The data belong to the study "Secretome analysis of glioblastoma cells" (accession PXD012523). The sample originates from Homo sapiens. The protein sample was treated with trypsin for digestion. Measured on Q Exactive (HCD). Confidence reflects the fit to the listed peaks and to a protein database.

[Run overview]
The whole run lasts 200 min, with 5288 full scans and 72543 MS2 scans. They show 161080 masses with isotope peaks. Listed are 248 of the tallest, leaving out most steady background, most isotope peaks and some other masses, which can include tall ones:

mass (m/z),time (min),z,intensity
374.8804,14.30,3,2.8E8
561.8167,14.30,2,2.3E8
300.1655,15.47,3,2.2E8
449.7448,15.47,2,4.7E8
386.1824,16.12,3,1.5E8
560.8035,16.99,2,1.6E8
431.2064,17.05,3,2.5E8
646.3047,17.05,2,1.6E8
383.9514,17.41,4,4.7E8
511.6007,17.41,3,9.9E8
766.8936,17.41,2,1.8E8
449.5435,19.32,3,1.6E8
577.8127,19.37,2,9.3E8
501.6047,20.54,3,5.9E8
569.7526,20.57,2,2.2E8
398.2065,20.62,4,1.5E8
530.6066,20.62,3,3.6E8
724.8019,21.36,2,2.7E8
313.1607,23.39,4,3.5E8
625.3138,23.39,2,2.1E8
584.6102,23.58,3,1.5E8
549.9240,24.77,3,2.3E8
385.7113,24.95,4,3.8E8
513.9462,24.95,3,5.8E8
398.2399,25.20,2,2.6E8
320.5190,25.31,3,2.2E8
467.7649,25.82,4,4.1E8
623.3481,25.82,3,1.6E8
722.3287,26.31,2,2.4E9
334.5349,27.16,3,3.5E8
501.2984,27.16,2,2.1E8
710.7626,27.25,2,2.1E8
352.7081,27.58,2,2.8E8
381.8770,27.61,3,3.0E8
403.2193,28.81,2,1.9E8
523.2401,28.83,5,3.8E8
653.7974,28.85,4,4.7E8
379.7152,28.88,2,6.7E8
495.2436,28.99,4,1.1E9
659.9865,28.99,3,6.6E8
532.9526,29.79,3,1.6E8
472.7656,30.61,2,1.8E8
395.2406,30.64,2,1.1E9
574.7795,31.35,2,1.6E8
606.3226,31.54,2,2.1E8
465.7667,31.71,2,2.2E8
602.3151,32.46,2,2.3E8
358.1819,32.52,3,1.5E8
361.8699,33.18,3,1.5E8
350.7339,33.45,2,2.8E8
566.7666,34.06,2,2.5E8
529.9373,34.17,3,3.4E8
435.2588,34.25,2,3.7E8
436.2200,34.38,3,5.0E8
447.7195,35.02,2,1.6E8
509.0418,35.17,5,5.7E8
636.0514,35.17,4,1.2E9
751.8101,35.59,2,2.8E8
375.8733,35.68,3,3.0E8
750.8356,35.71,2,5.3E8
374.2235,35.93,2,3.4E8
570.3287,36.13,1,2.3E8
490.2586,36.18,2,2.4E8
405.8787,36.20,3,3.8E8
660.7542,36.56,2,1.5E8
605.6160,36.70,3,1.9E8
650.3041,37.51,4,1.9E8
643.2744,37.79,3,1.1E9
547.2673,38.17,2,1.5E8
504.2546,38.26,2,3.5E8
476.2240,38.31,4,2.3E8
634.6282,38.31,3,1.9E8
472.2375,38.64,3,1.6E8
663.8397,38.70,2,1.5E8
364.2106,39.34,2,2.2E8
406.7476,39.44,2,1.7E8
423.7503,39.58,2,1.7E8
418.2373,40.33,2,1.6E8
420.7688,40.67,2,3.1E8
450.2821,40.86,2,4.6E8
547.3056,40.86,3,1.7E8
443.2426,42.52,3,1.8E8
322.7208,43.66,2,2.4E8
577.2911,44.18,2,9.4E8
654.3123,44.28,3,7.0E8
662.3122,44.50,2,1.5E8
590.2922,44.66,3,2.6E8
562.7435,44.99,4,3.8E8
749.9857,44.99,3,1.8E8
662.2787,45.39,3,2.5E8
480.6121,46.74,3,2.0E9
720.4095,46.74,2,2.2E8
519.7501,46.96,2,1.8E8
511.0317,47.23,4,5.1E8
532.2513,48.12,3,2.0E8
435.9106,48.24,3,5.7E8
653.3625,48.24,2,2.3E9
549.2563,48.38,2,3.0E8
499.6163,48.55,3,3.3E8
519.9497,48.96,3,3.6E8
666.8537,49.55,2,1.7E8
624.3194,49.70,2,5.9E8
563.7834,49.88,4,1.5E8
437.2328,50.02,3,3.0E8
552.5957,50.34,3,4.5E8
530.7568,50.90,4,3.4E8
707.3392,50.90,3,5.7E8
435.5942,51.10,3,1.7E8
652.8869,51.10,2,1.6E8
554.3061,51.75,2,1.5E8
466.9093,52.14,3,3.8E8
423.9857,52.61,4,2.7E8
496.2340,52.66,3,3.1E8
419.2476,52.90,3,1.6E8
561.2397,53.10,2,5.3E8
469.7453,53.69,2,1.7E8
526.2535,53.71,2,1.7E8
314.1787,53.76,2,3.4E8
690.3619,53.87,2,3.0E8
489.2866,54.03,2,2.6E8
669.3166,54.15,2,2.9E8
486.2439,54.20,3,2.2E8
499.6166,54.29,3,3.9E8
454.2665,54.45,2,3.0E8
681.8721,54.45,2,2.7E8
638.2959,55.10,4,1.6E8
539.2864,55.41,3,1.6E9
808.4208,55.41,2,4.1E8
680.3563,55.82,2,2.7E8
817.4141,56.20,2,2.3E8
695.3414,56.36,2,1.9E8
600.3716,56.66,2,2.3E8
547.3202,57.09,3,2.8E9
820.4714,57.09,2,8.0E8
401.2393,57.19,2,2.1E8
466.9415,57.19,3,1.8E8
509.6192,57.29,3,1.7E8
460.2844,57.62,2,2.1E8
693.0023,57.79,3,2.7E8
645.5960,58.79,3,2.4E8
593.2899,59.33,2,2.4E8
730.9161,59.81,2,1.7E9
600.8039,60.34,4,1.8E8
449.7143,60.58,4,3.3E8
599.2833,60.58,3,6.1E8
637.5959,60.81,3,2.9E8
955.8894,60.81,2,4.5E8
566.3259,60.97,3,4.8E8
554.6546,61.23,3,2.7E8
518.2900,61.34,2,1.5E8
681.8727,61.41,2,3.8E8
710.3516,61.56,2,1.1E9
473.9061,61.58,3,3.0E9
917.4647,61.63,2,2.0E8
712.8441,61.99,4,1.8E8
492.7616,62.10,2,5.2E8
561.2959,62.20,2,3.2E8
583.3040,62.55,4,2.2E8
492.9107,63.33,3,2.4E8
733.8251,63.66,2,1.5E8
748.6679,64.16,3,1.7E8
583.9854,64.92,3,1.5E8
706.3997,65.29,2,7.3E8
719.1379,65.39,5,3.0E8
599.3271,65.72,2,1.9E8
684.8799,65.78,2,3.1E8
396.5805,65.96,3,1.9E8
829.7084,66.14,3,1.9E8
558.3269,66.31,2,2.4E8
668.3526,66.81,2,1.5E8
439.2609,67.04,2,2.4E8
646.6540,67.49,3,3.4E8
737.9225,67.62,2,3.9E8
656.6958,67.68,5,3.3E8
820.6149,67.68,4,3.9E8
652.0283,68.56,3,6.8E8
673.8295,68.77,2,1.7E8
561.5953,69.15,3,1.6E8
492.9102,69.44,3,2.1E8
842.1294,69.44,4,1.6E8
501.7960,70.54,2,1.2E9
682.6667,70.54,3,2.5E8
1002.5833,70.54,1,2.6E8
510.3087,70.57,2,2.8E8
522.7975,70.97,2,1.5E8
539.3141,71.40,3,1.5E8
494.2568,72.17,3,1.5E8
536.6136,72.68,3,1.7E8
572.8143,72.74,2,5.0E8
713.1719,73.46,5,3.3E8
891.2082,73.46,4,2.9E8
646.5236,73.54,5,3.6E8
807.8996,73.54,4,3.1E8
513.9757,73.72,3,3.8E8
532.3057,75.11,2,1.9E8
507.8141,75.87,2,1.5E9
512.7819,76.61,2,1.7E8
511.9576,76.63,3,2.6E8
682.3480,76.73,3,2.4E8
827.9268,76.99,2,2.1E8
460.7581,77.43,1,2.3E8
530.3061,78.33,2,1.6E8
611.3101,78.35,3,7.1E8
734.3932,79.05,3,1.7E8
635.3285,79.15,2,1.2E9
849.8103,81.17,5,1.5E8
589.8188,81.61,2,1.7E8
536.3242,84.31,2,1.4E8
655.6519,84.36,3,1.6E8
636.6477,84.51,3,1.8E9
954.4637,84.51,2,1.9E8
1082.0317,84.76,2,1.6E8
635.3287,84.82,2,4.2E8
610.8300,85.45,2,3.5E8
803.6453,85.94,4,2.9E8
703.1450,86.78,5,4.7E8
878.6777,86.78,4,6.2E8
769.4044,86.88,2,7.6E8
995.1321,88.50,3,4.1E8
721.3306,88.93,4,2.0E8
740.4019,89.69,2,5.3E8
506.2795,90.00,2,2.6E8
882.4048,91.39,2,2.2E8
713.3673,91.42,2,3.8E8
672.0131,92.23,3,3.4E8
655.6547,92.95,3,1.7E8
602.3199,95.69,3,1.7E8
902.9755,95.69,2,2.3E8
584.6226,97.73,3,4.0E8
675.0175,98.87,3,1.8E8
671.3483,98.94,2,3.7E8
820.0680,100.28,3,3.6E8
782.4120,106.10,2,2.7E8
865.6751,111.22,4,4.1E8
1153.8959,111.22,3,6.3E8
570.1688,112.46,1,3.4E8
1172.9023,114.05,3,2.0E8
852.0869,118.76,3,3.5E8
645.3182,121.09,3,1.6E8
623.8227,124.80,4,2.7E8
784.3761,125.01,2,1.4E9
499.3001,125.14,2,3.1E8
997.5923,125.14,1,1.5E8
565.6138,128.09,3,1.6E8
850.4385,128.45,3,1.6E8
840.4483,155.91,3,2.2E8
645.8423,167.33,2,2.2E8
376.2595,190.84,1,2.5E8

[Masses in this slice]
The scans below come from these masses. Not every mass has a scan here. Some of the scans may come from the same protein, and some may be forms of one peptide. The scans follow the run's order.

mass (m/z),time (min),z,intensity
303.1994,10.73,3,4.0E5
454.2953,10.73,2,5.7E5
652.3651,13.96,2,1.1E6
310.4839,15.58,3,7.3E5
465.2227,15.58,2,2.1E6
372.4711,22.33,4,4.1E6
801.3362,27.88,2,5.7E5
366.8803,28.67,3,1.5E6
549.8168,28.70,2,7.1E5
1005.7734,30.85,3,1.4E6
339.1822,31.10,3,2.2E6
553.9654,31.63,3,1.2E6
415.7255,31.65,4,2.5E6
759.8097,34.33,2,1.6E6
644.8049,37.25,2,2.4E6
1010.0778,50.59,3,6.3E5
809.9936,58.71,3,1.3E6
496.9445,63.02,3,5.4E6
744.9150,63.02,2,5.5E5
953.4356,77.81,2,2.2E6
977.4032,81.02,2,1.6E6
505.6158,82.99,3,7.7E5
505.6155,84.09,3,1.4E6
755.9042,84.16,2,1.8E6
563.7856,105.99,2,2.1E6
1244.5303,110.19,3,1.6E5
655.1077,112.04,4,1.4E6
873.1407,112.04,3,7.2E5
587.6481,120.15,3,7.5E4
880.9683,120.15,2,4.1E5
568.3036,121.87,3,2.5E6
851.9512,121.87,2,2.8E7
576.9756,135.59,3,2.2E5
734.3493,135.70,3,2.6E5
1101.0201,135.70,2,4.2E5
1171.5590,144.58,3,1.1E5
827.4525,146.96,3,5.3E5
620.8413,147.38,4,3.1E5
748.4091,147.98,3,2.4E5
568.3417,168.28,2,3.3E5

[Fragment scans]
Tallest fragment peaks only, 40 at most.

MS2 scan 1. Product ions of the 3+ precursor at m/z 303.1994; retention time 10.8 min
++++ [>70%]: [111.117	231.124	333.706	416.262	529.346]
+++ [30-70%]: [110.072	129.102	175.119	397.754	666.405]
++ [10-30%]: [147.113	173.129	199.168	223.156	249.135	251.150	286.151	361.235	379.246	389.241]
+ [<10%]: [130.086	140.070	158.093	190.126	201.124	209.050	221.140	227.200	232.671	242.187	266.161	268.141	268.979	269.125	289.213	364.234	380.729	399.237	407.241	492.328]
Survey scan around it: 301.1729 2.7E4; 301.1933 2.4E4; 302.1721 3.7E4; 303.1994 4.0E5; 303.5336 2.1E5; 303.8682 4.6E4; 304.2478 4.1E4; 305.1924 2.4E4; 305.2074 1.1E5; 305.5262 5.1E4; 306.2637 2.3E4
Best match: LKHLLQR
Certainty: 99%
Next best: -
Protein: Reversion-inducing cysteine-rich protein with Kazal motifs (RECK, O95980)
Peak assignments:
110.072 → imm. H
158.093 → y1-NH3
175.119 → y1
190.126 → b3^2
223.156 → int(HL-CO)
242.187 → b2
251.150 → int(HL)
266.161 → int(KH)
286.151 → y2-NH3
333.706 → y5^2
361.235 → b3-H2O
364.234 → int(HLL)
379.246 → b3
389.241 → y6-NH3^2
397.754 → y6^2
399.237 → y3-NH3
416.262 → y3
492.328 → b4
529.346 → y4
666.405 → y5

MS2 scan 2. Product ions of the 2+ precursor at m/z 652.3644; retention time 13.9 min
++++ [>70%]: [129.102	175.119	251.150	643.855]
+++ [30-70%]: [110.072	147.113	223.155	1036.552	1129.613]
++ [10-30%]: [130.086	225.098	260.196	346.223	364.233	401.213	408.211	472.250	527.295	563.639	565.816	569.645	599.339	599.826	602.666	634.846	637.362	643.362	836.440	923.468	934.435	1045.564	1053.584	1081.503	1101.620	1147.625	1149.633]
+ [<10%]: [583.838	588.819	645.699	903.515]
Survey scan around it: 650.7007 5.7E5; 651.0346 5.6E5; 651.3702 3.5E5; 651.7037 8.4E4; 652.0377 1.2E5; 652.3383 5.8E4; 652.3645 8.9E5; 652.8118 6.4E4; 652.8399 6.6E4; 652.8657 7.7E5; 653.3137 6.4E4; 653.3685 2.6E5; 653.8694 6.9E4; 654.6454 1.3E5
Best match: HLLSPQRAPER
Certainty: 99%
Next best: -
Protein: Laminin subunit alpha-2 (LAMA2, P24043)
Peak assignments:
110.072 → imm. H
175.119 → y1
223.155 → a2
251.150 → b2
346.223 → b3-H2O
364.233 → b3
401.213 → y3
472.250 → y4
527.295 → y9^2
583.838 → y10^2
643.362 → precursor-H2O^2
643.855 → precursor-NH3^2
836.440 → y7-NH3
903.515 → b8
923.468 → y8-NH3
1036.552 → y9-NH3
1053.584 → y9
1101.620 → a10
1129.613 → b10
1149.633 → y10-NH3

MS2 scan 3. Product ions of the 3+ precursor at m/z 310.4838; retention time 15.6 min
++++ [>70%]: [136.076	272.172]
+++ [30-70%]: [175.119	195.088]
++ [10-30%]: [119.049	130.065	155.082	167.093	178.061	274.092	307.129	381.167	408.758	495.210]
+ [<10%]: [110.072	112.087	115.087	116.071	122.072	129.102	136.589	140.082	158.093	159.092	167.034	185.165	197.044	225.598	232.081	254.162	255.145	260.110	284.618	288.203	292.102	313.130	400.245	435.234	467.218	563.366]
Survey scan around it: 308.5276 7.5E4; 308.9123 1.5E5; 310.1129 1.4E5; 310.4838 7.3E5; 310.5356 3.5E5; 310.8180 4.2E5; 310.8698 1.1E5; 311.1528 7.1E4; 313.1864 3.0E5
Best match: GHWNYPR
Certainty: 99%
Next best: -
Protein: Laminin subunit alpha-2 (LAMA2, P24043)
Peak assignments:
110.072 → imm. H
112.087 → imm. R-NH3
136.076 → imm. Y
136.589 → y2^2
158.093 → y1-NH3
159.092 → imm. W
167.093 → a2
175.119 → y1
195.088 → b2
254.162 → y2-H2O
255.145 → y2-NH3
272.172 → y2
381.167 → b3
435.234 → y3
467.218 → a4
495.210 → b4

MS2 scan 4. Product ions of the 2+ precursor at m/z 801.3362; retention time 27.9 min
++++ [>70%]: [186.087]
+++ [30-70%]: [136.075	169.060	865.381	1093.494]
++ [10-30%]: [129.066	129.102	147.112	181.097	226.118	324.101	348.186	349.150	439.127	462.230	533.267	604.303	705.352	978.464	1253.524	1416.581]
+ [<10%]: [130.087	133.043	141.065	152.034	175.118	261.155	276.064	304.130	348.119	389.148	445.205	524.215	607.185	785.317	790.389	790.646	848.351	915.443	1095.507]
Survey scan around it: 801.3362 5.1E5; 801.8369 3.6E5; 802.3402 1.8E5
Best match: GQYC[+57.0215]DIC[+57.0215]TAANSNK
Certainty: 99%
Next best: -
Protein: Laminin subunit alpha-5 (LAMA5, O15230)
Peak assignments:
129.102 → y1-H2O
130.087 → y1-NH3
133.043 → imm. C(cam)
136.075 → imm. Y
147.112 → y1
169.060 → b2-NH3
186.087 → b2
261.155 → y2
276.064 → int(C[+57.0215]D)
324.101 → int(YC[+57.0215])
348.186 → y3
349.150 → b3
389.148 → int(C[+57.0215]DI)
439.127 → int(YC[+57.0215]D)
445.205 → y4-NH3
462.230 → y4
533.267 → y5
604.303 → y6
607.185 → b5-NH3
705.352 → y7
848.351 → y8-NH3
865.381 → y8
978.464 → y9
1093.494 → y10
1253.524 → y11
1416.581 → y12

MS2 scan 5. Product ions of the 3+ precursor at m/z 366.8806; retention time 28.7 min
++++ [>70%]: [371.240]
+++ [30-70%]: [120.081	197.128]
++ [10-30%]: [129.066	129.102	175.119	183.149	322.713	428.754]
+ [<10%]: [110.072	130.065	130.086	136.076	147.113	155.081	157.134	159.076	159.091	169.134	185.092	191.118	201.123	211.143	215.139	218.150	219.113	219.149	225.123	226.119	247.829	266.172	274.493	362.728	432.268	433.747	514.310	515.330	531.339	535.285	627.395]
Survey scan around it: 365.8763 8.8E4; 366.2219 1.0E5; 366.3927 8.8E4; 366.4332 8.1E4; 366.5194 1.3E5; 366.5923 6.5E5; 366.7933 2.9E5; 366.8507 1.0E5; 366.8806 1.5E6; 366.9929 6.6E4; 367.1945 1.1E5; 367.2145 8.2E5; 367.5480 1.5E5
Best match: EIDPIVTRR
Certainty: 95%
Next best: -
Protein: Laminin subunit alpha-2 (LAMA2, P24043) (or a close relative)
Peak assignments:
175.119 → y1
183.149 → int(PI-CO)
201.123 → int(VT)
211.143 → int(PI)
215.139 → a2
225.123 → b2-H2O
247.829 → y6^3
266.172 → y4^2
322.713 → y5^2
362.728 → y6-NH3^2
371.240 → y6^2
428.754 → y7^2
432.268 → y3
514.310 → y4-NH3
531.339 → y4
627.395 → y5-NH3

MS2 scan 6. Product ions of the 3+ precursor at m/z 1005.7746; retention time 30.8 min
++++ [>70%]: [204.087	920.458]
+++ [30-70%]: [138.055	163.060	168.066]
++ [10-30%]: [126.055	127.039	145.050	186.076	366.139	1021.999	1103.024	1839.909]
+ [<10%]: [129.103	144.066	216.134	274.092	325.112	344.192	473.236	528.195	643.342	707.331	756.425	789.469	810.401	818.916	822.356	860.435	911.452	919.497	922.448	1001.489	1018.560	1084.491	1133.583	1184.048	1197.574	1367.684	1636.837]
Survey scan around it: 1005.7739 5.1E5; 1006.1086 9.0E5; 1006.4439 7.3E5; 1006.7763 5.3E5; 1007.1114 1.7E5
Best match: SKQEGILYVDGASN[+1378.4757]R
Certainty: 90%
Next best: -
Protein: Laminin subunit alpha-2 (LAMA2, P24043)
Peak assignments:
138.055 → oxonium HexNAc fragment
144.066 → oxonium HexNAc fragment
168.066 → oxonium HexNAc-2H2O
186.076 → oxonium HexNAc-H2O
204.087 → oxonium HexNAc
216.134 → b2
344.192 → b3
366.139 → oxonium HexHexNAc
473.236 → b4
528.195 → oxonium Hex2HexNAc
643.342 → b6
756.425 → b7
818.916 → Y0^2
919.497 → b8
920.458 → Y1^2
1018.560 → b9
1021.999 → Y2^2
1103.024 → Y3^2
1133.583 → b10
1184.048 → Y4^2
1636.837 → Y0
1839.909 → Y1

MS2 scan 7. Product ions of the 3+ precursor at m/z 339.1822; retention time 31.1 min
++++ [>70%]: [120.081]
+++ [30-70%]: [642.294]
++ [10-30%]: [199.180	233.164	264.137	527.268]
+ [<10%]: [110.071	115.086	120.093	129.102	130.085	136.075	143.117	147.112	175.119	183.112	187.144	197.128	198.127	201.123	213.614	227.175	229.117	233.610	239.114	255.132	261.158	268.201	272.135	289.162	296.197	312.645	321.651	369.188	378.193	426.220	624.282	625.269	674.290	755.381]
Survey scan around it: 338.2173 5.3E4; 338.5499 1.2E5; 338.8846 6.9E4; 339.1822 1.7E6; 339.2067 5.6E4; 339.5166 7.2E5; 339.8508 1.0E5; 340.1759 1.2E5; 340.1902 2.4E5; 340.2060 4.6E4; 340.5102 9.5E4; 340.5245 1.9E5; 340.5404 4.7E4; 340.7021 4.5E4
Best match: FLIDTHNR
Certainty: 99%
Next best: -
Protein: CD109 antigen (CD109, Q6YHK3)
Peak assignments:
110.071 → imm. H
120.081 → imm. F
175.119 → y1
199.180 → int(LI-CO)
201.123 → int(ID-CO)
213.614 → y3^2
227.175 → int(LI)
229.117 → int(ID)
233.164 → a2
239.114 → int(TH)
255.132 → y4-H2O^2
261.158 → b2
264.137 → y4^2
272.135 → y2-NH3
289.162 → y2
312.645 → y5-H2O^2
321.651 → y5^2
369.188 → y6-H2O^2
378.193 → y6^2
426.220 → y3
527.268 → y4
624.282 → y5-H2O
625.269 → y5-NH3
642.294 → y5
755.381 → y6

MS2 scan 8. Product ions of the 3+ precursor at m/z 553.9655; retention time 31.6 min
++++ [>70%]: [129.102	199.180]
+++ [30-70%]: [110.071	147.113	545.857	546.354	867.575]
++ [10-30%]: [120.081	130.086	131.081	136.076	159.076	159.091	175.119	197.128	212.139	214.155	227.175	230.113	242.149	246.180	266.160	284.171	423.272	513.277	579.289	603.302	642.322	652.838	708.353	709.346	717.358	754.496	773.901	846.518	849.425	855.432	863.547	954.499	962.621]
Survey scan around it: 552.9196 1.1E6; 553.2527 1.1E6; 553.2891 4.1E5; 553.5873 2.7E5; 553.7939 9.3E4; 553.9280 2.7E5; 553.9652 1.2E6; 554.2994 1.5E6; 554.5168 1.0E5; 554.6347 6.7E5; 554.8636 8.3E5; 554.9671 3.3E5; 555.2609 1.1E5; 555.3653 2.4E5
Best match: ILEVNHVNVEGATHK
Certainty: 99%
Next best: -
Protein: Sorting nexin-27 (SNX27, Q96L92)
Peak assignments:
110.071 → imm. H
129.102 → y1-H2O
130.086 → y1-NH3
147.113 → y1
199.180 → a2
227.175 → b2
230.113 → int(GAT)
266.160 → y2-H2O
284.171 → y2
513.277 → y5
603.302 → y11^2
642.322 → y6
652.838 → y12^2
708.353 → y13-H2O^2
717.358 → y13^2
773.901 → y14^2
855.432 → y8
954.499 → y9

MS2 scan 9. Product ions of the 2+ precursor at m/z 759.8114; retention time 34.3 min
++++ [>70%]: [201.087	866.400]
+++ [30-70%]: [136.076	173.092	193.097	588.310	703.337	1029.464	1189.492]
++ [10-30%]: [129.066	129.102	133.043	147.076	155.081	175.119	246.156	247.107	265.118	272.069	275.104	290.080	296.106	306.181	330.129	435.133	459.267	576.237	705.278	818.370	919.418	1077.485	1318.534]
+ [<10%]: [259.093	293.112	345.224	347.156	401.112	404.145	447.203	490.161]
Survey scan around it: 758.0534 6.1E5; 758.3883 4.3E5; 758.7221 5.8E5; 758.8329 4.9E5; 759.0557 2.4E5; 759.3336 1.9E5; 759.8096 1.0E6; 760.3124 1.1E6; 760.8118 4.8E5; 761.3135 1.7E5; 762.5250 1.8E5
Best match: AEEC[+57.0215]YYDENVAR
Certainty: 99%
Next best: -
Protein: Laminin subunit alpha-2 (LAMA2, P24043)
Peak assignments:
133.043 → imm. C(cam)
136.076 → imm. Y
173.092 → a2
175.119 → y1
201.087 → b2
246.156 → y2
259.093 → int(EE)
272.069 → int(EC[+57.0215]-H2O)
290.080 → int(EC[+57.0215])
330.129 → b3
345.224 → y3
459.267 → y4
490.161 → b4
588.310 → y5
703.337 → y6
866.400 → y7
1029.464 → y8
1189.492 → y9
1318.534 → y10

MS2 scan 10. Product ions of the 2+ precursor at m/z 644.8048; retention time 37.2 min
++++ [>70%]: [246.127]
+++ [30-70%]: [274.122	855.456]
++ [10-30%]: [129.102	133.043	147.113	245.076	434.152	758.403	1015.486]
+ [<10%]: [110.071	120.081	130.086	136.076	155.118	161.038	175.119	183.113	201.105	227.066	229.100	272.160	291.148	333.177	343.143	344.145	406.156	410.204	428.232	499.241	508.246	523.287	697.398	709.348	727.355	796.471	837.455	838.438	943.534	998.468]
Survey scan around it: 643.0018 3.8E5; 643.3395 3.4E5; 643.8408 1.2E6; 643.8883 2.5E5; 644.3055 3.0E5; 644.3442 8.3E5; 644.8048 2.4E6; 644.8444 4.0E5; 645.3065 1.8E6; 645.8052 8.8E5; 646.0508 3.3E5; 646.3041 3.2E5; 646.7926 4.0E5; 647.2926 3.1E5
Best match: C[+57.0215]IC[+57.0215]PPNTIGEK
Certainty: 99%
Next best: -
Protein: Laminin subunit alpha-2 (LAMA2, P24043)
Peak assignments:
129.102 → y1-H2O
130.086 → y1-NH3
133.043 → a1
147.113 → y1
246.127 → a2
272.160 → int(TIG)
274.122 → b2
333.177 → y3
406.156 → a3
410.204 → int(PPNT)
428.232 → y8^2
434.152 → b3
499.241 → y9-H2O^2
508.246 → y9^2
523.287 → int(PPNTI)
758.403 → y7
855.456 → y8
998.468 → y9-NH3
1015.486 → y9
Likely also present: EDVFVHQTAIK (2+), giving b2 245.076, b3 344.145, y6 697.398, y7 796.471, y8 943.534

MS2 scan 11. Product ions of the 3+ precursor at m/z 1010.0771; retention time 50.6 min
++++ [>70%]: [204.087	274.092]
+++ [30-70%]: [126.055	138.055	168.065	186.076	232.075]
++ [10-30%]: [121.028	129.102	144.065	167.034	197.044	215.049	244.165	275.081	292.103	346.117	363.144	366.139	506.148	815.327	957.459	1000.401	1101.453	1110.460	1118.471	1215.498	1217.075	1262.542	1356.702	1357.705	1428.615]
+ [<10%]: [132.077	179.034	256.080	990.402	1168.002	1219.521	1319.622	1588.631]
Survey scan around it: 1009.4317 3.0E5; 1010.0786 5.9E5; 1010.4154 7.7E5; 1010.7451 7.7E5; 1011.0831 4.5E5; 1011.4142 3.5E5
Best match: AC[+57.0215]NC[+57.0215]STVGSLDFQC[+57.0215]NVNTGQC[+57.0215]NC[+57.0215]HPK
Certainty: 90%
Next best: -
Protein: Laminin subunit alpha-2 (LAMA2, P24043)
Peak assignments:
129.102 → y1-H2O
232.075 → b2
244.165 → y2
346.117 → b3
506.148 → b4
815.327 → y6
1000.401 → y8
1101.453 → y9
1118.471 → y19^2
1168.002 → y20^2
1215.498 → y10
1428.615 → y12
1588.631 → y13

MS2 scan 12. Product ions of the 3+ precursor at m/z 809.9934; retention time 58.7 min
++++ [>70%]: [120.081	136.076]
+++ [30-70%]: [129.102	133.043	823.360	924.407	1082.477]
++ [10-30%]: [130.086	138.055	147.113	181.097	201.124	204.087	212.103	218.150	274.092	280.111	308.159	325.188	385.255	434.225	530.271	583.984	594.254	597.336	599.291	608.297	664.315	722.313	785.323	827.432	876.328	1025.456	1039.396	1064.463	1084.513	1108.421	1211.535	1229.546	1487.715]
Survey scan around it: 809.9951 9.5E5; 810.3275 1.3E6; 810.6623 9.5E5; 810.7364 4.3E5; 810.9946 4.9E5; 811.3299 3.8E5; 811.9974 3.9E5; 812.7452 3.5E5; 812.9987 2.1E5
Best match: NPLGC[+57.0215]SSC[+57.0215]YC[+57.0215]FGTTTQC[+57.0215]SEAK
Certainty: 99%
Next best: -
Protein: Laminin subunit alpha-2 (LAMA2, P24043)
Peak assignments:
120.081 → imm. F
129.102 → y1-H2O
130.086 → y1-NH3
133.043 → imm. C(cam)
136.076 → imm. Y
147.113 → y1
201.124 → y2-NH3
212.103 → b2
218.150 → y2
308.159 → b3-NH3
325.188 → b3
434.225 → y4
594.254 → y5
722.313 → y6
823.360 → y7
876.328 → b8
924.407 → y8
1025.456 → y9
1039.396 → b9
1064.463 → y10-H2O
1082.477 → y10
1211.535 → y11-H2O
1229.546 → y11

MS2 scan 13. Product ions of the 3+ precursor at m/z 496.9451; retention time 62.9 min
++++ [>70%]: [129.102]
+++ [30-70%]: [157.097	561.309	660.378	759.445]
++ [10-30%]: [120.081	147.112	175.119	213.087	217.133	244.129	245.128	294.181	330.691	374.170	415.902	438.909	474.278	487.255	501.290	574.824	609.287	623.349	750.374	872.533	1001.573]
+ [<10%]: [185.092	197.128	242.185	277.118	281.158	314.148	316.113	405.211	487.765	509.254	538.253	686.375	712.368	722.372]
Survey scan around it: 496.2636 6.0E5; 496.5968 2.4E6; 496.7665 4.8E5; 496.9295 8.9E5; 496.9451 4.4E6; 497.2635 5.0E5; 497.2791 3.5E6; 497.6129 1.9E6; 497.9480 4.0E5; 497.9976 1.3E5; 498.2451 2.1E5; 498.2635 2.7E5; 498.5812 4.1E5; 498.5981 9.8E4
Best match: VGSPFELVVSGNKR
Certainty: 99%
Next best: -
Protein: CD109 antigen (CD109, Q6YHK3)
Peak assignments:
120.081 → imm. F
129.102 → a2
157.097 → b2
175.119 → y1
185.092 → int(SP)
217.133 → int(PF-CO)
244.129 → b3
245.128 → int(PF)
277.118 → int(FE)
281.158 → y5^2
330.691 → y6^2
374.170 → int(PFE)
415.902 → y11^3
474.278 → y4
487.255 → int(PFEL)
501.290 → y9^2
561.309 → y5
574.824 → y10^2
623.349 → y11^2
660.378 → y6
686.375 → y13-H2O^2
712.368 → b7-H2O
759.445 → y7
872.533 → y8
1001.573 → y9

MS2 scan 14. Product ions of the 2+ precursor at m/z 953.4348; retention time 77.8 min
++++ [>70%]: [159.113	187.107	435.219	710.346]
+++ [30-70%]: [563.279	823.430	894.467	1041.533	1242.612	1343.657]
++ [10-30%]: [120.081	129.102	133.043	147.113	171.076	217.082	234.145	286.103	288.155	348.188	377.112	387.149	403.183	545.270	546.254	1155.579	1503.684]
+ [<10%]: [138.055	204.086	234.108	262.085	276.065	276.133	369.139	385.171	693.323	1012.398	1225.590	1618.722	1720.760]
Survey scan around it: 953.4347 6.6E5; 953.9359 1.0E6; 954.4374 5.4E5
Best match: unassigned

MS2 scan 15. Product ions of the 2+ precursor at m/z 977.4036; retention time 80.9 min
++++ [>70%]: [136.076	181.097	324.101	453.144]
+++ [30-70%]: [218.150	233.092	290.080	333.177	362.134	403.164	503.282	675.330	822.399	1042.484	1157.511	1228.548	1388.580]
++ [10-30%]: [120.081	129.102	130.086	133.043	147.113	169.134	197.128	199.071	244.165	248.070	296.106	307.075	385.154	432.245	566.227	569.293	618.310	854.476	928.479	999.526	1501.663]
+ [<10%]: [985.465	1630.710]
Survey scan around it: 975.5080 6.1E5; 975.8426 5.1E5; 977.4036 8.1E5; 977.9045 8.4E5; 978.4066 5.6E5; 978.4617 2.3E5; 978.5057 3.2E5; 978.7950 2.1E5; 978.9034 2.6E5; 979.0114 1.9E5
Best match: YC[+57.0215]ELC[+57.0215]ADGYFGDAVDAK
Certainty: 99%
Next best: -
Protein: Laminin subunit alpha-2 (LAMA2, P24043)
Peak assignments:
120.081 → imm. F
129.102 → y1-H2O
130.086 → y1-NH3
133.043 → imm. C(cam)
136.076 → imm. Y
147.113 → y1
218.150 → y2
290.080 → int(C[+57.0215]E)
296.106 → a2
324.101 → b2
333.177 → y3
385.154 → int(C[+57.0215]EL-H2O)
403.164 → int(C[+57.0215]EL)
432.245 → y4
453.144 → b3
503.282 → y5
566.227 → b4
618.310 → y6
675.330 → y7
822.399 → y8
985.465 → y9
1042.484 → y10
1157.511 → y11
1228.548 → y12
1388.580 → y13
1501.663 → y14
1630.710 → y15

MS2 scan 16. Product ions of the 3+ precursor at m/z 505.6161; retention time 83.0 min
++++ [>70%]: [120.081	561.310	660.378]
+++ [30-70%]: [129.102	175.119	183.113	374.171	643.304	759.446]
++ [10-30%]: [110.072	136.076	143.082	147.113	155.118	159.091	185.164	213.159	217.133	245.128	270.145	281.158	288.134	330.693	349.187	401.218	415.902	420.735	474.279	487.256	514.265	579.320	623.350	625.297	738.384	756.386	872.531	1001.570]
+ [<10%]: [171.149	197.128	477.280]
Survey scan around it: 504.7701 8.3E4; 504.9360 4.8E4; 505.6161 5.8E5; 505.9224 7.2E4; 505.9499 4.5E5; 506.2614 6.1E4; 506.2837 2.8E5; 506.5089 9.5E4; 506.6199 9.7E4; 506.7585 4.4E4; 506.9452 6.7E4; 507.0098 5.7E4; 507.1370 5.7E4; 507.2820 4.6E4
Relative to scan 13, this peptide measures about 26.01 Da heavier. Shared peaks include that scan's y5^2, y6, y6^2, y7, y8, y9, y11^2 and y11^3. Moved by the same mass: scan 13's b2 to 183.113, b3 to 270.145.
Best match: [+26.0157]-VGSPFELVVSGNKR
Certainty: 90%
Next best: -
Protein: CD109 antigen (CD109, Q6YHK3)
Peak assignments:
120.081 → imm. F
155.118 → a2
175.119 → y1
183.113 → b2
185.164 → int(LV-CO)
213.159 → int(LV)
217.133 → int(PF-CO)
245.128 → int(PF)
270.145 → b3
281.158 → y5^2
330.693 → y6^2
349.187 → b4-H2O
374.171 → int(PFE)
415.902 → y11^3
474.279 → y4
487.256 → int(PFEL)
514.265 → b5
561.310 → y5
623.350 → y11^2
625.297 → b6-H2O
643.304 → b6
660.378 → y6
738.384 → b7-H2O
756.386 → b7
759.446 → y7
872.531 → y8
1001.570 → y9

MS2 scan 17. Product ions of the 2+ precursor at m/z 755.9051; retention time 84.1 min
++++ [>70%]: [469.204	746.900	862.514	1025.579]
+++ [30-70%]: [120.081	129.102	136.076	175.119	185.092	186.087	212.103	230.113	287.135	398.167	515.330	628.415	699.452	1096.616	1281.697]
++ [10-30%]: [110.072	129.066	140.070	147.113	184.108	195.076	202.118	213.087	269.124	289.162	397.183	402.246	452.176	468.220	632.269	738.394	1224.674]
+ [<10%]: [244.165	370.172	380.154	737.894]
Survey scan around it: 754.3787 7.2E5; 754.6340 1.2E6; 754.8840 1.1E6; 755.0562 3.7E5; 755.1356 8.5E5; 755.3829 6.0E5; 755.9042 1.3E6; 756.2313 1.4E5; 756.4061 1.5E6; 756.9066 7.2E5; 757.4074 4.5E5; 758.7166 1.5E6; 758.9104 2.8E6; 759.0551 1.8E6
Best match: QTGQAYYAILLNR
Certainty: 99%
Next best: -
Protein: Laminin subunit alpha-2 (LAMA2, P24043)
Peak assignments:
136.076 → imm. Y
175.119 → y1
186.087 → int(GQ)
202.118 → a2
212.103 → b2-H2O
213.087 → b2-NH3
230.113 → b2
269.124 → b3-H2O
287.135 → b3
289.162 → y2
397.183 → b4-H2O
398.167 → b4-NH3
402.246 → y3
468.220 → b5-H2O
469.204 → b5-NH3
515.330 → y4
628.415 → y5
632.269 → b6-NH3
699.452 → y6
746.900 → precursor-H2O^2
862.514 → y7
1025.579 → y8
1096.616 → y9
1224.674 → y10
1281.697 → y11

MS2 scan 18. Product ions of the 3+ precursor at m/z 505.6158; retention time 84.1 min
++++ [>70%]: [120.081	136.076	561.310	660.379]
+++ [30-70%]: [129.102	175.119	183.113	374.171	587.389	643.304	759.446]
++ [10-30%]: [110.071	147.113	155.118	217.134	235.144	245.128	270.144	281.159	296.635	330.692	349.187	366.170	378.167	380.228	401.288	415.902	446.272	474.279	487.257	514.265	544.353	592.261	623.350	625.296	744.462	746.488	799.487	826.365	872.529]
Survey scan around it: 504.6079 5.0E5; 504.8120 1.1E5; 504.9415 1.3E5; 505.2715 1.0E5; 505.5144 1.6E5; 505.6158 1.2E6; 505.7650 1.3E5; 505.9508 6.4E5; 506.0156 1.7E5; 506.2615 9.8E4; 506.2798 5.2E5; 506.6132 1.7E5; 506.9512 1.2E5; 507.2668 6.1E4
Same precursor as scan 16. Shared peaks include scan 16's y5, y5^2, y6, y6^2, y7, y8, y11^2 and y11^3.
Best match: [+26.0157]-VGSPFELVVSGNKR
Certainty: 90%
Next best: -
Protein: CD109 antigen (CD109, Q6YHK3)
Peak assignments:
120.081 → imm. F
155.118 → a2
175.119 → y1
183.113 → b2
217.134 → int(PF-CO)
245.128 → int(PF)
270.144 → b3
281.159 → y5^2
330.692 → y6^2
349.187 → b4-H2O
374.171 → int(PFE)
380.228 → y7^2
415.902 → y11^3
474.279 → y4
487.257 → int(PFEL)
514.265 → b5
561.310 → y5
623.350 → y11^2
625.296 → b6-H2O
643.304 → b6
660.379 → y6
759.446 → y7
872.529 → y8

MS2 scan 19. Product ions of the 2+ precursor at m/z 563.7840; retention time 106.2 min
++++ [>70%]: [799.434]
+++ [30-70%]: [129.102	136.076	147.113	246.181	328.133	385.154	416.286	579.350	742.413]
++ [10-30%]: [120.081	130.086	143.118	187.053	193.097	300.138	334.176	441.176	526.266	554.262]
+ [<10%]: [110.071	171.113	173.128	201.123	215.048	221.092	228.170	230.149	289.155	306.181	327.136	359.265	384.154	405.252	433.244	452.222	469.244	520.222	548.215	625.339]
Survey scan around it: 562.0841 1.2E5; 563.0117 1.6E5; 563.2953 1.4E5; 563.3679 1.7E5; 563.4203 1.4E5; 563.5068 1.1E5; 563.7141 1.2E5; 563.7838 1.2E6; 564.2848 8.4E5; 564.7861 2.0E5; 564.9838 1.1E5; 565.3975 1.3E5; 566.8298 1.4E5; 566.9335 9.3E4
Best match: C[+39.9949]ALGYYGIVK
Certainty: 75%
Next best: -
Protein: Laminin subunit alpha-2 (LAMA2, P24043), if the peptide is right
Peak assignments:
129.102 → y1-H2O
130.086 → y1-NH3
136.076 → imm. Y
143.118 → int(LG-CO)
147.113 → y1
171.113 → int(LG)
187.053 → a2
193.097 → int(GY-CO)
215.048 → b2
221.092 → int(GY)
228.170 → y2-H2O
246.181 → y2
300.138 → a3
327.136 → int(YY)
328.133 → b3
334.176 → int(LGY)
359.265 → y3
384.154 → int(GYY)
385.154 → b4
416.286 → y4
433.244 → int(YGIV)
441.176 → int(GYYG)
520.222 → a5
548.215 → b5
579.350 → y5
742.413 → y6
799.434 → y7

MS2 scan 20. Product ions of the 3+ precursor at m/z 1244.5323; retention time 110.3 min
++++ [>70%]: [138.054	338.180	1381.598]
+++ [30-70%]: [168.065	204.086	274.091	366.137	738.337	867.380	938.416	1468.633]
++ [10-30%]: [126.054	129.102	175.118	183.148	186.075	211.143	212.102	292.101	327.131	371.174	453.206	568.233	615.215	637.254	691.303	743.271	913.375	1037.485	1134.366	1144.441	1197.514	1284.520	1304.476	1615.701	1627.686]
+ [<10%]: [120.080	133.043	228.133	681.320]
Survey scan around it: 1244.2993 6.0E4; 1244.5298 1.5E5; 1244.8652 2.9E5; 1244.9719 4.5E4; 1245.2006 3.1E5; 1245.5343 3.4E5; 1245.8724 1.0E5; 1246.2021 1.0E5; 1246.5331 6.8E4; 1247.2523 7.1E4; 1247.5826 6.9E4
Best match: GLPNDC[+57.0215]QQC[+57.0215]AC[+57.0215]PLISSSNNFSPSC[+57.0215]VAEGLDDYR
Certainty: 99%
Next best: -
Protein: Laminin subunit alpha-2 (LAMA2, P24043)
Peak assignments:
120.080 → imm. F
133.043 → imm. C(cam)
175.118 → y1
183.148 → int(LP-CO)
211.143 → int(LP)
212.102 → int(PN)
327.131 → int(PND)
338.180 → y2
371.174 → int(C[+57.0215]PL)
453.206 → y3
568.233 → y4
615.215 → int(PNDC[+57.0215]Q)
681.320 → y5
691.303 → y12^2
738.337 → y6
743.271 → int(PNDC[+57.0215]QQ)
867.380 → y7
913.375 → b8
938.416 → y8
1037.485 → y9
1144.441 → b10
1197.514 → y10
1304.476 → b11
1381.598 → y12
1468.633 → y13
1615.701 → y14
1627.686 → b14

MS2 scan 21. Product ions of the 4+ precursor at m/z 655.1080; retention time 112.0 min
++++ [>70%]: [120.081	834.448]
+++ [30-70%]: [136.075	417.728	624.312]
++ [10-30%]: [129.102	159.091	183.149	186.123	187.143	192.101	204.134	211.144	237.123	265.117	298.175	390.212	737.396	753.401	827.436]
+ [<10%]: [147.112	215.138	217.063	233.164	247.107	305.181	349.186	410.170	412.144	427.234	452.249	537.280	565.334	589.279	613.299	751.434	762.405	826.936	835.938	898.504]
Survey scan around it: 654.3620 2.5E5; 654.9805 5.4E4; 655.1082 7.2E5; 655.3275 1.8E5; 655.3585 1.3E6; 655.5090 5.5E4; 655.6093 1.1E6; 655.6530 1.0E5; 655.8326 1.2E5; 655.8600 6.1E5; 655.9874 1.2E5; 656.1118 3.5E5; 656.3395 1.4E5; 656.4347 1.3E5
Best match: YTYGKPVKGDVTLTFLPLSFWGK
Certainty: 99%
Next best: -
Protein: CD109 antigen (CD109, Q6YHK3)
Peak assignments:
120.081 → imm. F
129.102 → y1-H2O
136.075 → imm. Y
147.112 → y1
159.091 → imm. W
183.149 → int(LP-CO)
186.123 → y2-H2O
187.143 → int(TL-CO)
204.134 → y2
211.144 → int(LP)
215.138 → int(TL)
237.123 → a2
247.107 → b2-H2O
265.117 → b2
298.175 → int(PLS)
349.186 → int(YGK)
390.212 → y3
410.170 → b3-H2O
417.728 → y7^2
537.280 → y4
613.299 → b5
624.312 → y5
737.396 → y6
753.401 → b14-H2O^2
762.405 → b14^2
826.936 → b15-H2O^2
827.436 → b15-H2O^2 iso1
834.448 → y7
835.938 → b15^2

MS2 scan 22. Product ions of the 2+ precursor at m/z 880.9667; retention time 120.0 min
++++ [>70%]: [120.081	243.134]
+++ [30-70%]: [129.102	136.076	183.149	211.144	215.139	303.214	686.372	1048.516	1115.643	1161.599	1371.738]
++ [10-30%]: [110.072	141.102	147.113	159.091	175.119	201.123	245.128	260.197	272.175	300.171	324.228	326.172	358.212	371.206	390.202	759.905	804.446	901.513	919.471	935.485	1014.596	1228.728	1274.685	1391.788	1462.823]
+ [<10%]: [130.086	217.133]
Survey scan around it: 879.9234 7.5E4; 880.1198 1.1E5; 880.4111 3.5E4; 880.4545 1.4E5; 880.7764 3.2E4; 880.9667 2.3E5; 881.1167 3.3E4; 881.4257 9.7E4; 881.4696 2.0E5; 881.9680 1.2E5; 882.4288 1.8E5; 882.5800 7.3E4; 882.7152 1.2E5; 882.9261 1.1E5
Best match: IEFPILEDSSELQLK
Certainty: 99%
Next best: -
Protein: CD109 antigen (CD109, Q6YHK3)
Peak assignments:
120.081 → imm. F
129.102 → y1-H2O
130.086 → y1-NH3
147.113 → y1
183.149 → int(PI-CO)
211.144 → int(PI)
215.139 → a2
217.133 → int(FP-CO)
243.134 → b2
245.128 → int(FP)
260.197 → y2
324.228 → int(PIL)
358.212 → int(FPI)
390.202 → b3
686.372 → y12^2
759.905 → y13^2
804.446 → y7
919.471 → y8
1048.516 → y9
1161.599 → y10
1274.685 → y11
1371.738 → y12

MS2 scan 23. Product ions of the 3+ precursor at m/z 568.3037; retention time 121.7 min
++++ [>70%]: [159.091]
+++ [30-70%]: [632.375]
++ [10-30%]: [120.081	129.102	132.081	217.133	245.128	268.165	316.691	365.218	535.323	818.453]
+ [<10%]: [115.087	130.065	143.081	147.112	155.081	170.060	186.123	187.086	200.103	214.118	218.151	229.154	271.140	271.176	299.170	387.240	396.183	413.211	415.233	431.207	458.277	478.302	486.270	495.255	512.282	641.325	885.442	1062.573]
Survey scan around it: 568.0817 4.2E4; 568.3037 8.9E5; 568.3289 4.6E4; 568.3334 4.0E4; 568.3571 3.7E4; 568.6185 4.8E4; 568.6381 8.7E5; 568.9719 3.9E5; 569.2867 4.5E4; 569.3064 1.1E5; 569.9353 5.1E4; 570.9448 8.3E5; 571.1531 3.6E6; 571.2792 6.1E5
Best match: AAGVNVEPFWPGLFAK
Certainty: 99%
Next best: -
Protein: Large ribosomal subunit protein P1 (RPLP1, P05386)
Peak assignments:
115.087 → a2
120.081 → imm. F
129.102 → y1-H2O
143.081 → b2
147.112 → y1
155.081 → int(PG)
159.091 → imm. W
186.123 → int(VN-CO)
200.103 → b3
214.118 → int(VN)
217.133 → int(PF-CO)
218.151 → y2
245.128 → int(PF)
268.165 → y5^2
271.140 → int(GVN)
271.176 → a4
299.170 → b4
316.691 → y6^2
365.218 → y3
396.183 → b5-NH3
413.211 → b5
415.233 → int(PGLF)
431.207 → int(PFW)
478.302 → y4
486.270 → int(PGLFA)
495.255 → b6-NH3
512.282 → b6
535.323 → y5
632.375 → y6
641.325 → b7
818.453 → y7
885.442 → b9
1062.573 → y9

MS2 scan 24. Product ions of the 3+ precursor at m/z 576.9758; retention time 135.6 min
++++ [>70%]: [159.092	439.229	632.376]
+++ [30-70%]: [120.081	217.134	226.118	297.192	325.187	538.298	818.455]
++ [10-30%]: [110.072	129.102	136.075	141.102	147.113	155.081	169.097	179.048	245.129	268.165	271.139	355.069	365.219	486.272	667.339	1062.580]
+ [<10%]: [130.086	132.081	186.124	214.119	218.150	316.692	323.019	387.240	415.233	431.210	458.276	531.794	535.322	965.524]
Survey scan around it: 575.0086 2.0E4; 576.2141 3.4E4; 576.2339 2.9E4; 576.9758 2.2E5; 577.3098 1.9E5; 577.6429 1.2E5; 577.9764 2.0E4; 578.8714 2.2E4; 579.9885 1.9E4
Against scan 23, this peptide measures about 26.02 Da heavier. The peaks in common include that scan's y2, y3, y5, y5^2, y6, y6^2, y7 and y9. Shifted by that mass: scan 23's b2 to 169.097, b3 to 226.118, b4 to 325.187, b5 to 439.229, b6 to 538.298.
Best match: [+26.0157]-AAGVNVEPFWPGLFAK
Certainty: 90%
Next best: -
Protein: Large ribosomal subunit protein P1 (RPLP1, P05386)
Peak assignments:
120.081 → imm. F
129.102 → y1-H2O
130.086 → y1-NH3
141.102 → a2
147.113 → y1
155.081 → int(PG)
159.092 → imm. W
169.097 → b2
186.124 → int(VN-CO)
214.119 → int(VN)
217.134 → int(PF-CO)
218.150 → y2
226.118 → b3
245.129 → int(PF)
268.165 → y5^2
271.139 → int(GVN)
297.192 → a4
316.692 → y6^2
325.187 → b4
365.219 → y3
415.233 → int(PGLF)
431.210 → int(PFW)
439.229 → b5
486.272 → int(PGLFA)
531.794 → y9^2
535.322 → y5
538.298 → b6
632.376 → y6
667.339 → b7
818.455 → y7
965.524 → y8
1062.580 → y9

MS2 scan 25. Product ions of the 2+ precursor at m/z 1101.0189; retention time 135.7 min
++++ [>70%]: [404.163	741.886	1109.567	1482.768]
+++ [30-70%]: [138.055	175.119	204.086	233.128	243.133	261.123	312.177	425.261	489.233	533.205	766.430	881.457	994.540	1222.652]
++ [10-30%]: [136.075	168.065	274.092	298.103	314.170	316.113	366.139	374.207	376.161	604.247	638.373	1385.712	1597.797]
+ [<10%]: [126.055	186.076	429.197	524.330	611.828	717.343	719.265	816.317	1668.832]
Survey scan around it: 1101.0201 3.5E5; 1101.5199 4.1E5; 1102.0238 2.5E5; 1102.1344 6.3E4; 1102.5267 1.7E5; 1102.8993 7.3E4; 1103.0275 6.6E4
Best match: C[+39.9949]FLEADPYIDIDQNVLHR
Certainty: 70%
Next best: -
Protein: CD109 antigen (CD109, Q6YHK3), if the peptide is right
Peak assignments:
136.075 → imm. Y
175.119 → y1
233.128 → int(PY-CO)
243.133 → int(LE)
261.123 → int(PY)
298.103 → int(EAD-H2O)
312.177 → y2
314.170 → int(LEA)
316.113 → int(EAD)
374.207 → int(PYI)
404.163 → b3
425.261 → y3
429.197 → int(LEAD)
489.233 → int(DPYI)
524.330 → y4
533.205 → b4
604.247 → b5
611.828 → y10^2
638.373 → y5
717.343 → int(PYIDID)
719.265 → b6
741.886 → y12^2
766.430 → y6
816.317 → b7
881.457 → y7
994.540 → y8
1109.567 → y9
1222.652 → y10
1385.712 → y11
1482.768 → y12
1597.797 → y13
1668.832 → y14

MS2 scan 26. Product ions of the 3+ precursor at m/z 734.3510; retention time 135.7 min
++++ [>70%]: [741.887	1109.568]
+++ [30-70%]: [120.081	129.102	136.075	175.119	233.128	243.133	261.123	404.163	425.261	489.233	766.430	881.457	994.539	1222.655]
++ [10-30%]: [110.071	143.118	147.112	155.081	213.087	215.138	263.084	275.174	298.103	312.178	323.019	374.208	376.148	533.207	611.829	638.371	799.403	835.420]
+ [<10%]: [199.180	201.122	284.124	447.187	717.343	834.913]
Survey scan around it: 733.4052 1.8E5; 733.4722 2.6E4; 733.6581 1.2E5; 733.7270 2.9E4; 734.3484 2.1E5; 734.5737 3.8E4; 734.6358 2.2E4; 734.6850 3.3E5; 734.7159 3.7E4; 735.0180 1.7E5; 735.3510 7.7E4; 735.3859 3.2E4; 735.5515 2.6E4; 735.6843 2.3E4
Best match: C[+39.9949]FLEADPYIDIDQNVLHR
Certainty: 70%
Next best: -
Protein: CD109 antigen (CD109, Q6YHK3), if the peptide is right
Peak assignments:
110.071 → imm. H
120.081 → imm. F
136.075 → imm. Y
175.119 → y1
213.087 → int(DP)
215.138 → int(LE-CO)
233.128 → int(PY-CO)
243.133 → int(LE)
261.123 → int(PY)
263.084 → a2
284.124 → int(ADP)
312.178 → y2
374.208 → int(PYI)
376.148 → int(DPY)
404.163 → b3
425.261 → y3
447.187 → int(ADPY)
489.233 → int(DPYI)
533.207 → b4
611.829 → y10^2
638.371 → y5
717.343 → int(PYIDID)
741.887 → y12^2
766.430 → y6
799.403 → y13^2
834.913 → y14^2
835.420 → y14^2 iso1
881.457 → y7
994.539 → y8
1109.568 → y9
1222.655 → y10

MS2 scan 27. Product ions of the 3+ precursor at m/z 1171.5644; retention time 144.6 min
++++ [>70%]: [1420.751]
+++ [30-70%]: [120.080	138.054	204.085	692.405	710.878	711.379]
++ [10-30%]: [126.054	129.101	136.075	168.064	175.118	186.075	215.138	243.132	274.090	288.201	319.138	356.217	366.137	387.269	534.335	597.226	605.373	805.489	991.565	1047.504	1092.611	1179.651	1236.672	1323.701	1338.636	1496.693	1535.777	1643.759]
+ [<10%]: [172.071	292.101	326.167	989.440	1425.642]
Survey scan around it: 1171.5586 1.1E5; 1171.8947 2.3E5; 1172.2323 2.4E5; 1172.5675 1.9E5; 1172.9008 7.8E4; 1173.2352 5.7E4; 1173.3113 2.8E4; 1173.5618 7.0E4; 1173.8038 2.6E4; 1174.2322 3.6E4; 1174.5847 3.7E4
Best match: ELLYQREDGSFSAFGNYDPSGSTWLSAFVLR
Certainty: 99%
Next best: -
Protein: CD109 antigen (CD109, Q6YHK3)
Peak assignments:
120.080 → imm. F
136.075 → imm. Y
172.071 → int(GN)
175.118 → y1
215.138 → a2
243.132 → b2
288.201 → y2
319.138 → int(FGN)
356.217 → b3
387.269 → y3
534.335 → y4
605.373 → y5
692.405 → y6
710.878 → y13^2
711.379 → y13^2 iso1
805.489 → y7
989.440 → b17^2
991.565 → y8
1047.504 → b8
1092.611 → y9
1179.651 → y10
1236.672 → y11
1323.701 → y12
1338.636 → b11
1420.751 → y13
1496.693 → b13
1535.777 → y14
1643.759 → b14

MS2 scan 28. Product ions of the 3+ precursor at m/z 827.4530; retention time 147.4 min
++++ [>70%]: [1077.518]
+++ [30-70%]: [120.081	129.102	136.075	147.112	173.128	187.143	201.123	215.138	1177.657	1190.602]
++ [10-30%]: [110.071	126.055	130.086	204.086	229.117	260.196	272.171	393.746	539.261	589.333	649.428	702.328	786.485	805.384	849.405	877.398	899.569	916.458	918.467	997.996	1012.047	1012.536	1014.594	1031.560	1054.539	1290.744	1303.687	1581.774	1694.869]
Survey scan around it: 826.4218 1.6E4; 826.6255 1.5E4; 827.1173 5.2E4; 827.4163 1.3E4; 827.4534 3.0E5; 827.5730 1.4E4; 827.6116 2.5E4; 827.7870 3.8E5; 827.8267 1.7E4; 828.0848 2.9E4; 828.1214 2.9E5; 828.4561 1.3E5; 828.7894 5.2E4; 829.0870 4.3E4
Best match: TVTREDFLDILYDIHYILIK
Certainty: 99%
Next best: -
Protein: Laminin subunit alpha-2 (LAMA2, P24043)
Peak assignments:
110.071 → imm. H
120.081 → imm. F
129.102 → y1-H2O
130.086 → y1-NH3
136.075 → imm. Y
147.112 → y1
173.128 → a2
187.143 → y3^2
201.123 → b2
229.117 → int(LD)
260.196 → y2
393.746 → y6^2
539.261 → b9^2
589.333 → y9^2
649.428 → y5
786.485 → y6
849.405 → b7
899.569 → y7
916.458 → b15^2
997.996 → b16^2
1012.047 → y16^2
1014.594 → y8
1054.539 → b17^2
1077.518 → b9
1177.657 → y9
1190.602 → b10
1290.744 → y10
1303.687 → b11
1581.774 → b13
1694.869 → b14

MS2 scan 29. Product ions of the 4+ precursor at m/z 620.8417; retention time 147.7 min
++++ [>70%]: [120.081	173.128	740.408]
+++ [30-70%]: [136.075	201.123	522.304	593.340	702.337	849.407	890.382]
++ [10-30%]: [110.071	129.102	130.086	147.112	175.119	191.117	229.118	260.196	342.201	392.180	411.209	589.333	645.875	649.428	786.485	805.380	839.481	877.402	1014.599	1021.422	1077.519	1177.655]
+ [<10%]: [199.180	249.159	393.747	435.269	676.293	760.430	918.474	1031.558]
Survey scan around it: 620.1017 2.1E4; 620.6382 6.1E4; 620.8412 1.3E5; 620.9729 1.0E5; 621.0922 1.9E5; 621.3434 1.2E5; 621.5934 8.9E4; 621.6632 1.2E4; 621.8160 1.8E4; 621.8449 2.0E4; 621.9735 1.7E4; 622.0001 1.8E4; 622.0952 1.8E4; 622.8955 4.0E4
The same neutral mass as scan 28, in a different charge state and at about the same time. Recurring here: that scan's y1, y2, y5, y6, y6^2, y8, y9 and y9^2.
Best match: TVTREDFLDILYDIHYILIK
Certainty: 99%
Next best: -
Protein: Laminin subunit alpha-2 (LAMA2, P24043)
Peak assignments:
110.071 → imm. H
120.081 → imm. F
129.102 → y1-H2O
130.086 → y1-NH3
136.075 → imm. Y
147.112 → y1
173.128 → a2
201.123 → b2
229.118 → int(LD)
260.196 → y2
342.201 → int(LDI)
392.180 → int(LYD)
393.747 → y6^2
589.333 → y9^2
645.875 → y10^2
649.428 → y5
702.337 → b6
786.485 → y6
849.407 → b7
1014.599 → y8
1077.519 → b9
1177.655 → y9
Likely also present: FGVEQDVDMVFASFIR (3+), giving y1 175.119, y3 435.269, y4 522.304, y5 593.340, b6 676.293, y6 740.408, y7 839.481, b8 890.382, b9 1021.422

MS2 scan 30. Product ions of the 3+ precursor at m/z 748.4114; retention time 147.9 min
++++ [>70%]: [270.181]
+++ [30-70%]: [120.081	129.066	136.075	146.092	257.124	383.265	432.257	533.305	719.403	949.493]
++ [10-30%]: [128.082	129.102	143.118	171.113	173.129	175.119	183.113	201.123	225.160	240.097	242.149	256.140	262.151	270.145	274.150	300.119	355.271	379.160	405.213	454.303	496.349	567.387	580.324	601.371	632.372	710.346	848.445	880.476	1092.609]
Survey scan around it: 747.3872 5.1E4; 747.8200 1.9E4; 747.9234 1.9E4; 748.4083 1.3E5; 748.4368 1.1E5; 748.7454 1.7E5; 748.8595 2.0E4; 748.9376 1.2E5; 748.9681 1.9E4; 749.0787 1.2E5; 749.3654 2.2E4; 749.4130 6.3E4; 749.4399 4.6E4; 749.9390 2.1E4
Best match: LSSPGPVEILTTVTESVTGISR
Certainty: 90%
Next best: -
Protein: CD109 antigen (CD109, Q6YHK3)
Peak assignments:
173.129 → a2
175.119 → y1
183.113 → b2-H2O
201.123 → b2
262.151 → y2
270.145 → b3-H2O
432.257 → y4
533.305 → y5
632.372 → y6
719.403 → y7
848.445 → y8
880.476 → b9
949.493 → y9

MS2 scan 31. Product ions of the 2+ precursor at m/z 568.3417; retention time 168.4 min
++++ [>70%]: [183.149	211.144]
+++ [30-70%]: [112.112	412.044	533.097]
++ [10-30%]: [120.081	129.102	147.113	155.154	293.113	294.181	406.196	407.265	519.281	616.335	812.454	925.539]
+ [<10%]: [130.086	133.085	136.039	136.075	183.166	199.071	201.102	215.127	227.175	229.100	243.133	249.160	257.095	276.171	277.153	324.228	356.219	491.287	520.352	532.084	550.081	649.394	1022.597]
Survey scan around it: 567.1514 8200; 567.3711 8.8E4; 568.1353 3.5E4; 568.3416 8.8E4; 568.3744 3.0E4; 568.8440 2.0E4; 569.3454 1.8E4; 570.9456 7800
Best match: [+26.0157]-IAIYELLFK
Certainty: 70%
Next best: -
Protein: Small ribosomal subunit protein eS10 (RPS10, P46783), if the peptide is right
Peak assignments:
112.112 → a1
120.081 → imm. F
129.102 → y1-H2O
130.086 → y1-NH3
136.075 → imm. Y
147.113 → y1
183.149 → a2
211.144 → b2
227.175 → int(LL)
243.133 → int(EL)
276.171 → y2-H2O
277.153 → y2-NH3
293.113 → int(YE)
294.181 → y2
324.228 → b3
356.219 → int(ELL)
406.196 → int(IYE)
407.265 → y3
519.281 → int(IYEL)
520.352 → y4
616.335 → b5
649.394 → y5
812.454 → y6
925.539 → y7

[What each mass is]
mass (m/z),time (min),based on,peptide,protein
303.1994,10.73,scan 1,LKHLLQR,RECK
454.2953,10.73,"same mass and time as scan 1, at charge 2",LKHLLQR,RECK
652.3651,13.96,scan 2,HLLSPQRAPER,LAMA2
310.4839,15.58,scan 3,GHWNYPR,LAMA2
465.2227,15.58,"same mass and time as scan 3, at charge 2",GHWNYPR,LAMA2
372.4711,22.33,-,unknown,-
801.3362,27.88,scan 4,GQYC[+57.0215]DIC[+57.0215]TAANSNK,LAMA5
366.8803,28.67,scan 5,EIDPIVTRR,LAMA2 (or a close relative)
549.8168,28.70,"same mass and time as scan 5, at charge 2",EIDPIVTRR,LAMA2 (or a close relative)
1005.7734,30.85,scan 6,SKQEGILYVDGASN[+1378.4757]R,LAMA2
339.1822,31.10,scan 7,FLIDTHNR,CD109
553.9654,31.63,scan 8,ILEVNHVNVEGATHK,SNX27
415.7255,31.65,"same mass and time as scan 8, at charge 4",ILEVNHVNVEGATHK,SNX27
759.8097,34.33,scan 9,AEEC[+57.0215]YYDENVAR,LAMA2
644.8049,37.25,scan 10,C[+57.0215]IC[+57.0215]PPNTIGEK,LAMA2
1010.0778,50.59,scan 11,AC[+57.0215]NC[+57.0215]STVGSLDFQC[+57.0215]NVNTGQC[+57.0215]NC[+57.0215]HPK,LAMA2
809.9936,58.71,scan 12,NPLGC[+57.0215]SSC[+57.0215]YC[+57.0215]FGTTTQC[+57.0215]SEAK,LAMA2
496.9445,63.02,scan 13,VGSPFELVVSGNKR,CD109
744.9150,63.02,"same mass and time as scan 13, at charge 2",VGSPFELVVSGNKR,CD109
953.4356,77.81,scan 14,unknown,-
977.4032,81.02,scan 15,YC[+57.0215]ELC[+57.0215]ADGYFGDAVDAK,LAMA2
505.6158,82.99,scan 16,[+26.0157]-VGSPFELVVSGNKR,CD109
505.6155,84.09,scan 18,[+26.0157]-VGSPFELVVSGNKR,CD109
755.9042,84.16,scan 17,QTGQAYYAILLNR,LAMA2
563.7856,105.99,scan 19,C[+39.9949]ALGYYGIVK (uncertain),"LAMA2, if the peptide is right"
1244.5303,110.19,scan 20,GLPNDC[+57.0215]QQC[+57.0215]AC[+57.0215]PLISSSNNFSPSC[+57.0215]VAEGLDDYR,LAMA2
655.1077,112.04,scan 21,YTYGKPVKGDVTLTFLPLSFWGK,CD109
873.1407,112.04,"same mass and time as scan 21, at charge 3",YTYGKPVKGDVTLTFLPLSFWGK,CD109
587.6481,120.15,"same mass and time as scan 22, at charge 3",IEFPILEDSSELQLK,CD109
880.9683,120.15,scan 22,IEFPILEDSSELQLK,CD109
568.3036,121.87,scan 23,AAGVNVEPFWPGLFAK,RPLP1
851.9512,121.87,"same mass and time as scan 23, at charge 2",AAGVNVEPFWPGLFAK,RPLP1
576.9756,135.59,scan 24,[+26.0157]-AAGVNVEPFWPGLFAK,RPLP1
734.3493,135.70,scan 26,C[+39.9949]FLEADPYIDIDQNVLHR (uncertain),"CD109, if the peptide is right"
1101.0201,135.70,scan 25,C[+39.9949]FLEADPYIDIDQNVLHR (uncertain),"CD109, if the peptide is right"
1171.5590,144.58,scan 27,ELLYQREDGSFSAFGNYDPSGSTWLSAFVLR,CD109
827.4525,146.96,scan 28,TVTREDFLDILYDIHYILIK,LAMA2
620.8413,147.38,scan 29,TVTREDFLDILYDIHYILIK,LAMA2
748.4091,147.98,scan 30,LSSPGPVEILTTVTESVTGISR,CD109
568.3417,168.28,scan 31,[+26.0157]-IAIYELLFK (uncertain),"RPS10, if the peptide is right"

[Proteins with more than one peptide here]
- Scans 2, 3, 5, 6, 9, 10, 11, 12, 15, 17, 20, 28 and 29: 12 peptides of Laminin subunit alpha-2 (LAMA2, P24043). These scans cover residues 265-273, 350-361, 897-913, 1030-1040, 1059-1084, 1096-1102, 1159-1179, 1323-1342, 1461-1493, 1621-1631, 2580-2592 and 2855-2869 of its 3122 residues. 1 of the peptides could also come from a close relative. Scan 19 may belong here too.
- Scans 7, 13, 16, 18, 21, 22, 27 and 30: 6 peptides of CD109 antigen (CD109, Q6YHK3). These scans cover residues 254-276, 315-336, 430-444, 479-492, 964-994 and 1220-1227 of its 1445 residues. Scans 25 and 26 may belong here too.